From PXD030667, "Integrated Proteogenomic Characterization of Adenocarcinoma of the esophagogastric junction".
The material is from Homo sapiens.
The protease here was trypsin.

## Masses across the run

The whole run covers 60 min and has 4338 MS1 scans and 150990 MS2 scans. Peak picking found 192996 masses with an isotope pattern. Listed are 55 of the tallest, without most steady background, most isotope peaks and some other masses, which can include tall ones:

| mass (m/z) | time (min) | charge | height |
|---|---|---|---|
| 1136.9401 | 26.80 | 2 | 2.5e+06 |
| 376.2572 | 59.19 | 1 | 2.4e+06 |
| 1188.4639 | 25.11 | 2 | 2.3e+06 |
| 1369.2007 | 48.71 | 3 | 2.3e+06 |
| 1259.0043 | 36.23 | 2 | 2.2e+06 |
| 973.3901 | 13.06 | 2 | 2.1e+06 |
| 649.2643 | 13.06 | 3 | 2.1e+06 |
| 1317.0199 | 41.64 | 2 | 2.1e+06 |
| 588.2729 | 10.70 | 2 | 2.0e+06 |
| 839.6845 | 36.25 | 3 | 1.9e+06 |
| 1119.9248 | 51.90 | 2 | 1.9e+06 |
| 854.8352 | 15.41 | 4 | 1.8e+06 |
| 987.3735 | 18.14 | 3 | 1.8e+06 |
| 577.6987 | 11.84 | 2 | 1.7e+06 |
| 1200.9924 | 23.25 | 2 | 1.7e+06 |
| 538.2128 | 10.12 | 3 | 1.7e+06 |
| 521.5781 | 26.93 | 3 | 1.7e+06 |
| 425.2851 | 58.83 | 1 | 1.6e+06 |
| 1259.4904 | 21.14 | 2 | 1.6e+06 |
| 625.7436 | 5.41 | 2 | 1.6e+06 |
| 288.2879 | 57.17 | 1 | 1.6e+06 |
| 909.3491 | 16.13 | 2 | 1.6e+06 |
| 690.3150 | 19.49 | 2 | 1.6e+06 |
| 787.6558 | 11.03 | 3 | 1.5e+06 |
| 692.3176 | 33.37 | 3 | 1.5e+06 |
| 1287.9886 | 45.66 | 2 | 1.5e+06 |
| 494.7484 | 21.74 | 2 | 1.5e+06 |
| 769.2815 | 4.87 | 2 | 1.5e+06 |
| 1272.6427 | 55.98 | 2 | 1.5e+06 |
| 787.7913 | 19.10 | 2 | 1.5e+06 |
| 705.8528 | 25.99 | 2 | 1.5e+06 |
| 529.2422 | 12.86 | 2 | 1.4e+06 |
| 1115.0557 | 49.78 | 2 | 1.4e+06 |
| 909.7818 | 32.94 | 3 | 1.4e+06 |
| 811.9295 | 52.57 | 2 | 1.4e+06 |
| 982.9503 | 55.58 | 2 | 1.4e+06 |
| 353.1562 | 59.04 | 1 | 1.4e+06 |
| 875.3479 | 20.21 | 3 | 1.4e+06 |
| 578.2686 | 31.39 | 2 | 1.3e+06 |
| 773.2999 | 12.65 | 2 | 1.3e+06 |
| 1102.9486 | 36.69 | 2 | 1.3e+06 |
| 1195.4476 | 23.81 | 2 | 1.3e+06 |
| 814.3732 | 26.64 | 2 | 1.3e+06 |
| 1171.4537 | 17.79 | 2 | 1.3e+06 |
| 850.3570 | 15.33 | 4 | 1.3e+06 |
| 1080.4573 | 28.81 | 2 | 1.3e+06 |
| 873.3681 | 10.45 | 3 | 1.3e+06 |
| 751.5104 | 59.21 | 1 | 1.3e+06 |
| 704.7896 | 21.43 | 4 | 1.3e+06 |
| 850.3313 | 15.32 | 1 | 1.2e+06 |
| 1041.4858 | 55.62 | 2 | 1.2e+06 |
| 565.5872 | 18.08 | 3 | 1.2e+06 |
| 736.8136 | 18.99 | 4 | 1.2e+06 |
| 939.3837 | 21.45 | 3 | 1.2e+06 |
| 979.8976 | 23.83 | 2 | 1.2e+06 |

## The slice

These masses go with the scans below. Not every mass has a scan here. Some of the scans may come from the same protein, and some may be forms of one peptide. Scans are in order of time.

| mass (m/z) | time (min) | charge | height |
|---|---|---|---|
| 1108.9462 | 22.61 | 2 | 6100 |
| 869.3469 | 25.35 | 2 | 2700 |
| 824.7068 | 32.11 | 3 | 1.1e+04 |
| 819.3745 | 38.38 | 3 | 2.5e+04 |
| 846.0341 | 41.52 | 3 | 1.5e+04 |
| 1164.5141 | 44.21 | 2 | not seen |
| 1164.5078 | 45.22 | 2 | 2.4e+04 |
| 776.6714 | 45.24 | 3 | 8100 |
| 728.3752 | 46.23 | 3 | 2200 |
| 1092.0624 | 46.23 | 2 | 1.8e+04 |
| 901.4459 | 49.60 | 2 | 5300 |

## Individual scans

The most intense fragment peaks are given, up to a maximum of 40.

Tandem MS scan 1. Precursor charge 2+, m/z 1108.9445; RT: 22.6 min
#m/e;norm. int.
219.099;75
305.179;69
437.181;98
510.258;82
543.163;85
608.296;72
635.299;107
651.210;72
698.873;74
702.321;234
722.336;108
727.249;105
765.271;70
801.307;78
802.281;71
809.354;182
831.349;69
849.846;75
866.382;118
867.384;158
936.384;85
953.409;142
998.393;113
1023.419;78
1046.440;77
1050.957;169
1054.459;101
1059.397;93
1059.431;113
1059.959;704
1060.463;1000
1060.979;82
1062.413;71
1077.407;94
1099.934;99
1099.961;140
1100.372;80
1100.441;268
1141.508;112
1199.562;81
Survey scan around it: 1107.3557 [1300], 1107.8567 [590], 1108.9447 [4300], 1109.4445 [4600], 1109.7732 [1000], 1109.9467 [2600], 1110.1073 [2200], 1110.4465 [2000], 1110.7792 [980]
Identified fragments:
305.179,y(3) +TGK
635.299,y(6) +NTD
722.336,y(7) +S
809.354,y(8) +S
866.382,y(9) +G
953.409,y(10) +S
1054.459,y(11) +T
1141.508,y(12) +S
936.384,y(10)-NH3
702.321,b(7)-H3PO4
1059.397,b(9)-NH3
998.393,b(19)-H2O^2
1059.959,precursor-H3PO4^2
1099.961,precursor-H2O^2
1100.441,precursor-NH3^2
1060.463,precursor-H3PO4^2 13C
Suggested sequence: T[Phospho]KSC[Carbamidomethyl]SGVEFSTSGSSNTDTGK - 0.40; else TKS[Phospho]C[Carbamidomethyl]SGVEFSTSGSSNTDTGK - 0.25; else TKSC[Carbamidomethyl]S[Phospho]GVEFSTSGSSNTDTGK - 0.25
The fragments leave the site open.
Protein: Non-selective voltage-gated ion channel VDAC2 (VDAC2, P45880)

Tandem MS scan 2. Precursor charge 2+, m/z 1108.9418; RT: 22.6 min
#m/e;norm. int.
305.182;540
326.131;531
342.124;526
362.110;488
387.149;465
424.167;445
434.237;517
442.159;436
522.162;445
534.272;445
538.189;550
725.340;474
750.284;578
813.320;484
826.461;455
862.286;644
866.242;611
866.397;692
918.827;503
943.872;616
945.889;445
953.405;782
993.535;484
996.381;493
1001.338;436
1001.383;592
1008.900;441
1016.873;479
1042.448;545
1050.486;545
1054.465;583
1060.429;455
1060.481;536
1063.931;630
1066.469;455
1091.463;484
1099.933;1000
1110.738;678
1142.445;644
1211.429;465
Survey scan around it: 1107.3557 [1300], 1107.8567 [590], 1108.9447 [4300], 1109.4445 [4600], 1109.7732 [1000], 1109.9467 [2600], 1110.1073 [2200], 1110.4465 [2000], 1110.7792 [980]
Identified fragments:
305.182,y(3) +TGK
866.397,y(9)
953.405,y(10) +S
1054.465,y(11) +T
1099.933,precursor-H2O^2
Suggested sequence: TKS[Phospho]C[Carbamidomethyl]SGVEFSTSGSSNTDTGK - 0.20; else TKSC[Carbamidomethyl]S[Phospho]GVEFSTSGSSNTDTGK - 0.15; else T[Phospho]KSC[Carbamidomethyl]SGVEFSTSGSSNTDTGK - 0.15; else TKSC[Carbamidomethyl]SGVEFS[Phospho]TSGSSNTDTGK - 0.10
The fragments leave the site open.
Protein: Non-selective voltage-gated ion channel VDAC2 (VDAC2, P45880), if the peptide is right

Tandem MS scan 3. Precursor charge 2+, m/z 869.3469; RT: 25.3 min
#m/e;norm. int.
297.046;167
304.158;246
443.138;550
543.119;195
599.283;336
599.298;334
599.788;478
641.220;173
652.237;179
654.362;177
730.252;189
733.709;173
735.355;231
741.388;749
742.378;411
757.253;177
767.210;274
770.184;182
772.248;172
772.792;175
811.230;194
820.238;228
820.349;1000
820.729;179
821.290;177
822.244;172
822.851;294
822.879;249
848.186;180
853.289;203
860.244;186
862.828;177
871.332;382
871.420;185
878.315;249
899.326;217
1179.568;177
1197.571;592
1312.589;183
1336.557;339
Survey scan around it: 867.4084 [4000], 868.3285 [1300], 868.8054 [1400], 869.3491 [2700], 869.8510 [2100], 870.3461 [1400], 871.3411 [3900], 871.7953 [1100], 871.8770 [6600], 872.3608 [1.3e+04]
Identified fragments:
304.158,y(2) +ER
654.362,y(6)
741.388,y(7) +S
1197.571,y(11)
599.298,y(11)^2
1312.589,y(12) +D
297.046,b(2) +S[Phospho]E
767.210,b(6)
1179.568,y(11)-H2O
443.138,b(4)-H3PO4
899.326,b(8)-H3PO4
1336.557,b(13)-H3PO4
820.349,precursor-H3PO4^2
Suggested sequence: S[Phospho]EEDPETESGPPVER - 0.99
Protein: Ceramide transfer protein (CERT1, Q9Y5P4)

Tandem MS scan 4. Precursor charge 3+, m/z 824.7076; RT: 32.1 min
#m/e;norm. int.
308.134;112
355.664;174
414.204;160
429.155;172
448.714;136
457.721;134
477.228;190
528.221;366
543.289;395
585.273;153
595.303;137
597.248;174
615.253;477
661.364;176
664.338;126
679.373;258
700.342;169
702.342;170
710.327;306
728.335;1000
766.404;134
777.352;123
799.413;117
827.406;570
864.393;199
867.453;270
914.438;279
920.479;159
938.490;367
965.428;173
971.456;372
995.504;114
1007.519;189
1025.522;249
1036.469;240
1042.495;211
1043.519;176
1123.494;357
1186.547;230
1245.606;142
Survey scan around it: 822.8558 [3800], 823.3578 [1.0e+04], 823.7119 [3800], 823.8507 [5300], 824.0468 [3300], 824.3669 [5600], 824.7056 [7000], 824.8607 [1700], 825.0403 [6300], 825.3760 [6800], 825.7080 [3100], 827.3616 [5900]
Identified fragments:
777.352,y(6)
965.428,y(8) +TS
1036.469,y(9) +A
1123.494,y(10) +S
429.155,b(4)
528.221,b(5) +V
615.253,b(6) +S
308.134,b(6)^2
728.335,b(7) +L
827.406,b(8) +V
414.204,b(8)^2
914.438,b(9) +S
457.721,b(9)^2
971.456,b(10) +G
1042.495,b(11) +A
1186.547,b(13) +SG
679.373,y(6)-H3PO4
766.404,y(7)-H3PO4
867.453,y(8)-H3PO4
938.490,y(9)-H3PO4
1025.522,y(10)-H3PO4
1245.606,y(12)-H3PO4
702.342,y(14)-H3PO4^2
597.248,b(6)-H2O
664.338,b(7)-CH4SO
710.327,b(7)-H2O
355.664,b(7)-H2O^2
448.714,b(9)-H2O^2
477.228,b(10)-H2O^2
700.342,a(7)
799.413,a(8)
Suggested sequence: HGSM[Oxidation]VSLVSGASGYSATSTSS[Phospho]FKK - 0.45; else HGSM[Oxidation]VSLVSGASGYSATSTS[Phospho]SFKK - 0.40; else HGSM[Oxidation]VSLVSGASGYSATST[Phospho]SSFKK - 0.10
The fragments leave the site open.
Protein: Ceramide transfer protein (CERT1, Q9Y5P4)

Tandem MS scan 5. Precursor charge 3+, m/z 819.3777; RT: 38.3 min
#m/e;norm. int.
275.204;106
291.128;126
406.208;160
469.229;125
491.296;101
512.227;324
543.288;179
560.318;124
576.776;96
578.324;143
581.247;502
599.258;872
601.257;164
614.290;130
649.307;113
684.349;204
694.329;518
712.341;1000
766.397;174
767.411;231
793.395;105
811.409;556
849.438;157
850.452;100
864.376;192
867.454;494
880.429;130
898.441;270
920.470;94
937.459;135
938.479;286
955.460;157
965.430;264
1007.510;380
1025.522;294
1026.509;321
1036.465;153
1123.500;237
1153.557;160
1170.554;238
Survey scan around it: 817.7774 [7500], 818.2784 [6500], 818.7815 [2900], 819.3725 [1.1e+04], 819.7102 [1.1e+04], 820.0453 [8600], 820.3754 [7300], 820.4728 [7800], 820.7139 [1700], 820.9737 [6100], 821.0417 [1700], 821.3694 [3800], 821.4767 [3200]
Identified fragments:
275.204,y(2) +KK
864.376,y(7)
965.430,y(8) +T
1036.465,y(9) +A
1123.500,y(10) +S
512.227,b(5)
599.258,b(6) +S
712.341,b(7) +L
811.409,b(8) +V
406.208,b(8)^2
898.441,b(9) +S
955.460,b(10) +G
1170.554,b(13) +ASG
491.296,y(4)-H3PO4
578.324,y(5)-H3PO4
867.454,y(8)-H3PO4
1025.522,y(10)-H3PO4
581.247,b(6)-H2O
291.128,b(6)-H2O^2
694.329,b(7)-H2O
793.395,b(8)-H2O
880.429,b(9)-H2O
937.459,b(10)-H2O
469.229,b(10)-H2O^2
576.776,b(13)-H2O^2
684.349,a(7)
Suggested sequence: HGSMVSLVSGASGYSATSTSS[Phospho]FKK - 0.75; else HGSMVSLVSGASGYSATSTS[Phospho]SFKK - 0.15
The fragments leave the site open.
Protein: Ceramide transfer protein (CERT1, Q9Y5P4)

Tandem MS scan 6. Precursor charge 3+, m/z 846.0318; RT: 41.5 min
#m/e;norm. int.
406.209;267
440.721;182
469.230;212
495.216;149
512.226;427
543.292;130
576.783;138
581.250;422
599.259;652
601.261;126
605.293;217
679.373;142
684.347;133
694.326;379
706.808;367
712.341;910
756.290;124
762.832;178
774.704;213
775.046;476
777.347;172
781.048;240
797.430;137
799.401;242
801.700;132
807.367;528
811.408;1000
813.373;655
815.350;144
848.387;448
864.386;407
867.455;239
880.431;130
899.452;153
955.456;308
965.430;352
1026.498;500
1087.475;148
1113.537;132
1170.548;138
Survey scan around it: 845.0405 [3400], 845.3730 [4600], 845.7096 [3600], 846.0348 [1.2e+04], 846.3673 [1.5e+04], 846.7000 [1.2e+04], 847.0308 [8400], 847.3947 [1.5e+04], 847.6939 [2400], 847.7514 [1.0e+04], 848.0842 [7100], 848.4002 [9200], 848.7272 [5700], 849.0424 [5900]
Identified fragments:
777.347,y(6)
864.386,y(7) +S
965.430,y(8) +T
512.226,b(5)
599.259,b(6) +S
712.341,b(7) +L
811.408,b(8) +V
406.209,b(8)^2
955.456,b(10) +SG
1026.498,b(11) +A
1113.537,b(12) +S
1170.548,b(13) +G
679.373,y(6)-H3PO4
867.455,y(8)-H3PO4
706.808,y(13)-H3PO4^2
581.250,b(6)-H2O
694.326,b(7)-H2O
880.431,b(9)-H2O
440.721,b(9)-H2O^2
469.230,b(10)-H2O^2
684.347,a(7)
813.373,precursor-H3PO4^3
Suggested sequence: HGSMVSLVSGASGYS[Phospho]ATSTSS[Phospho]FKK - 0.25; else HGSMVSLVSGASGYS[Phospho]ATSTS[Phospho]SFKK - 0.20; else HGSMVSLVSGASGY[Phospho]SATSTSS[Phospho]FKK - 0.20; else HGSMVSLVSGASGY[Phospho]SATSTS[Phospho]SFKK - 0.10
The fragments leave the site open.
Protein: Ceramide transfer protein (CERT1, Q9Y5P4), if the peptide is right

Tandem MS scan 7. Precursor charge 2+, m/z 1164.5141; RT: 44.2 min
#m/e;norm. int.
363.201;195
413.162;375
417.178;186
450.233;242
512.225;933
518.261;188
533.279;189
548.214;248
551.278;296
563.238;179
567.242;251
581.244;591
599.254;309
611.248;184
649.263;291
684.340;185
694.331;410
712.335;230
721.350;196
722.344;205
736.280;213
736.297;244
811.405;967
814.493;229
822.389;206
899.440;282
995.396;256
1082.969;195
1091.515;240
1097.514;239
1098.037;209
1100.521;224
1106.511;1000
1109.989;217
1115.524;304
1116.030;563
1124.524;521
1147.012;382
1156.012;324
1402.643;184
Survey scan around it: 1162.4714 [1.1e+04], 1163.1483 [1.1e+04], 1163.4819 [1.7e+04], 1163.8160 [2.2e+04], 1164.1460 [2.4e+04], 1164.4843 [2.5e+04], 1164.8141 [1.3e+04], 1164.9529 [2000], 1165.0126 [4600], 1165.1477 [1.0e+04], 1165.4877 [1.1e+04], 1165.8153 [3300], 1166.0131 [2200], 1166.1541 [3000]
Identified fragments:
548.214,y(4)
649.263,y(5) +T
736.297,y(6) +S
995.396,y(9) +SAT
413.162,b(4)
512.225,b(5) +V
599.254,b(6) +S
712.335,b(7) +L
811.405,b(8) +V
363.201,y(3)-H3PO4
450.233,y(4)-H3PO4
551.278,y(5)-H3PO4
581.244,b(6)-H2O
694.331,b(7)-H2O
1402.643,b(15)-H2O
1115.524,precursor-H3PO4^2
1156.012,precursor-NH3^2
1116.030,precursor-H3PO4^2 13C
Suggested sequence: HGSMVSLVSGASGYSATSTSS[Phospho]FK - 0.50; else HGSMVSLVSGASGYSATSTS[Phospho]SFK - 0.20; else HGSMVSLVS[Phospho]GASGYSATSTSSFK - 0.05
The fragments leave the site open.
Protein: Ceramide transfer protein (CERT1, Q9Y5P4), if the peptide is right

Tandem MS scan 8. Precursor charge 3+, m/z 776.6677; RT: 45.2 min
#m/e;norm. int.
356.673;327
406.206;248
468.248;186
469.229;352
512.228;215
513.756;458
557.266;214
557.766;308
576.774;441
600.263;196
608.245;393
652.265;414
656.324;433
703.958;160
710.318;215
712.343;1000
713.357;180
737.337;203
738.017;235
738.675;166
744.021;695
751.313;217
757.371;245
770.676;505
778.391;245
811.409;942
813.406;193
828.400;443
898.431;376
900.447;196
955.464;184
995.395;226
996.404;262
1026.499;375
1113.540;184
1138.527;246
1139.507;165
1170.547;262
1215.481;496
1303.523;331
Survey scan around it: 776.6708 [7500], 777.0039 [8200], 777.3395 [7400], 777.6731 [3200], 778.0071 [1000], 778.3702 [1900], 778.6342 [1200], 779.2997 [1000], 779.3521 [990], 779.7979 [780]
Identified fragments:
468.248,y(4)
656.324,y(6) +ST
757.371,y(7) +T
828.400,y(8) +A
995.395,y(9) +S[Phospho]
1215.481,y(11) +GY
608.245,y(11)^2
512.228,b(5)
712.343,b(7) +SL
356.673,b(7)^2
811.409,b(8) +V
406.206,b(8)^2
898.431,b(9) +S
955.464,b(10) +G
1026.499,b(11) +A
513.756,b(11)^2
1113.540,b(12) +S
557.266,b(12)^2
1170.547,b(13) +G
710.318,y(15)-H3PO4^2
469.229,b(10)-H2O^2
576.774,b(13)-H2O^2
737.337,b(16)-H3PO4^2
744.021,precursor-H3PO4^3
770.676,precursor-H2O^3
996.404,y(9) 13C
Suggested sequence: HGSMVSLVSGASGYS[Phospho]ATSTSSFK - 0.98
Protein: Ceramide transfer protein (CERT1, Q9Y5P4)

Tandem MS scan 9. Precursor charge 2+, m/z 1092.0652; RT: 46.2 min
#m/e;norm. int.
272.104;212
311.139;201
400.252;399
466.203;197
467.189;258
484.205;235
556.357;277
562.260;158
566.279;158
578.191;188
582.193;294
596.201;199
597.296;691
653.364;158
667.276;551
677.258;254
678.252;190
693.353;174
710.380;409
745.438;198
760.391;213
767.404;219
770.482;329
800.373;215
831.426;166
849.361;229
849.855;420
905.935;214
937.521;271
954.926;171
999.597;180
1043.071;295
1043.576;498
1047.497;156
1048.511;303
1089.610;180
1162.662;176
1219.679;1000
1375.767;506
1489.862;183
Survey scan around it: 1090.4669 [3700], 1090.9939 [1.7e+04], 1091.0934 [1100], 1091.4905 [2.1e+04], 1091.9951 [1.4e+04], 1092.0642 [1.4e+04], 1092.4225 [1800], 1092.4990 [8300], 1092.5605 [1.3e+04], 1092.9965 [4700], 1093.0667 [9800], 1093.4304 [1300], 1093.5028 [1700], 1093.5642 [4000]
Identified fragments:
400.252,y(4)
556.357,y(5) +R
770.482,y(7) +TL
999.597,y(9) +TQ
1162.662,y(10) +Y
1219.679,y(11) +G
1375.767,y(13) +GV
582.193,b(5)
311.139,b(3)-NH3
597.296,b(6)-H3PO4
677.258,b(6)-H2O
678.252,b(6)-NH3
710.380,b(7)-H3PO4
767.404,b(8)-H3PO4
1043.071,precursor-H3PO4^2
1043.576,precursor-H3PO4^2 13C
Suggested sequence: VNNSS[Phospho]LIGVGYTQTLRPGVK - 0.55; else VNNS[Phospho]SLIGVGYTQTLRPGVK - 0.45
The fragments leave the site open.
Protein: Non-selective voltage-gated ion channel VDAC2 (VDAC2, P45880)

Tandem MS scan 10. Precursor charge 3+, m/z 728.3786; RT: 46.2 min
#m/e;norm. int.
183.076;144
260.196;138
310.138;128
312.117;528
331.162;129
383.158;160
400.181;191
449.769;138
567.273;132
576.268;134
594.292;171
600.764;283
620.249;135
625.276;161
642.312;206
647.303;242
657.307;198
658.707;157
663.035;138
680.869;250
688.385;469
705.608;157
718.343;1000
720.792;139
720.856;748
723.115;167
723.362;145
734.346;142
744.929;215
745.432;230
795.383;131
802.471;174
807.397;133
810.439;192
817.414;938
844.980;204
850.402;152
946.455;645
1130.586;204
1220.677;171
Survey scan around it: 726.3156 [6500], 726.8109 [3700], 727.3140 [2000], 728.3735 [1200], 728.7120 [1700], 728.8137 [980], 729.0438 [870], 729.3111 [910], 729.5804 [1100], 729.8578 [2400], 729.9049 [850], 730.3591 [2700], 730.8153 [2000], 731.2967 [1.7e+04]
Identified fragments:
449.769,y(8)^2
688.385,y(13)^2
744.929,y(14)^2 +I
844.980,y(16)^2 +SL
946.455,b(9)-H2O
745.432,y(14)^2 13C
Suggested sequence: VNNS[Phospho]SLIGVGYTQTLRPGVK - 0.50; else VNNSS[Phospho]LIGVGYTQTLRPGVK - 0.10
The fragments leave the site open.
Protein: Non-selective voltage-gated ion channel VDAC2 (VDAC2, P45880), if the peptide is right

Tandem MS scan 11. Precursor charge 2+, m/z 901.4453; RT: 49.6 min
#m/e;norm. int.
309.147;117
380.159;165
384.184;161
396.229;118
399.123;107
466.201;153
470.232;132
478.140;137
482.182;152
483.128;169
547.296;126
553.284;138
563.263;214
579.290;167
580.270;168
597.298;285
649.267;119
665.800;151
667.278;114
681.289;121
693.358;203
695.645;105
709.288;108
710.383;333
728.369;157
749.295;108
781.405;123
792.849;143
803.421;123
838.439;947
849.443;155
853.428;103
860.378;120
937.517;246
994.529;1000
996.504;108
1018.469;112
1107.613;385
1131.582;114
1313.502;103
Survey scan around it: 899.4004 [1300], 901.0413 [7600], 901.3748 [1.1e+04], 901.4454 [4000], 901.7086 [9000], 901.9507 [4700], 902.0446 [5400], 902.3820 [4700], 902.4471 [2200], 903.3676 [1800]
Identified fragments:
838.439,y(7)
994.529,y(9) +GV
1107.613,y(10) +I
597.298,b(6)-H3PO4
710.383,b(7)-H3PO4
Suggested sequence: VNNS[Phospho]SLIGVGYTQTLR - 0.50; else VNNSS[Phospho]LIGVGYTQTLR - 0.40
The fragments leave the site open.
Protein: Non-selective voltage-gated ion channel VDAC2 (VDAC2, P45880)

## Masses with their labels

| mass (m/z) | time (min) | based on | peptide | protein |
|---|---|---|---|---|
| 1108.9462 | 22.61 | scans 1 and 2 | T[Phospho]KSC[Carbamidomethyl]SGVEFSTSGSSNTDTGK (site uncertain) | VDAC2 |
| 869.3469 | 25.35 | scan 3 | S[Phospho]EEDPETESGPPVER | CERT1 |
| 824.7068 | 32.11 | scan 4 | HGSM[Oxidation]VSLVSGASGYSATSTSS[Phospho]FKK (site uncertain) | CERT1 |
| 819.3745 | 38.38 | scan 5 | HGSMVSLVSGASGYSATSTSS[Phospho]FKK (site uncertain) | CERT1 |
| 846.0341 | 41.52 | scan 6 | HGSMVSLVSGASGYS[Phospho]ATSTSS[Phospho]FKK (only a guess) | CERT1, if the peptide is right |
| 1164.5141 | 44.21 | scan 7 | HGSMVSLVSGASGYSATSTSS[Phospho]FK (uncertain) | CERT1, if the peptide is right |
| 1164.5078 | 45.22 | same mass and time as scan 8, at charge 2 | HGSMVSLVSGASGYS[Phospho]ATSTSSFK | CERT1 |
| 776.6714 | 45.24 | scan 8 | HGSMVSLVSGASGYS[Phospho]ATSTSSFK | CERT1 |
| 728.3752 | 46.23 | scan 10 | VNNS[Phospho]SLIGVGYTQTLRPGVK (only a guess) | VDAC2, if the peptide is right |
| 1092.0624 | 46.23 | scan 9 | VNNSS[Phospho]LIGVGYTQTLRPGVK (site uncertain) | VDAC2 |
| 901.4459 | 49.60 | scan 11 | VNNS[Phospho]SLIGVGYTQTLR (site uncertain) | VDAC2 |

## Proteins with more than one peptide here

- Scans 1, 9 and 11: 3 peptides of Non-selective voltage-gated ion channel VDAC2 (VDAC2, P45880). These scans cover residues 44-64 and 248-267 of its 294 residues. Scans 2 and 10 may belong here too.
- Scans 3, 4, 5 and 8: 3 peptides of Ceramide transfer protein (CERT1, Q9Y5P4). These scans cover residues 12-26 and 130-153 of its 624 residues. Scans 6 and 7 may belong here too.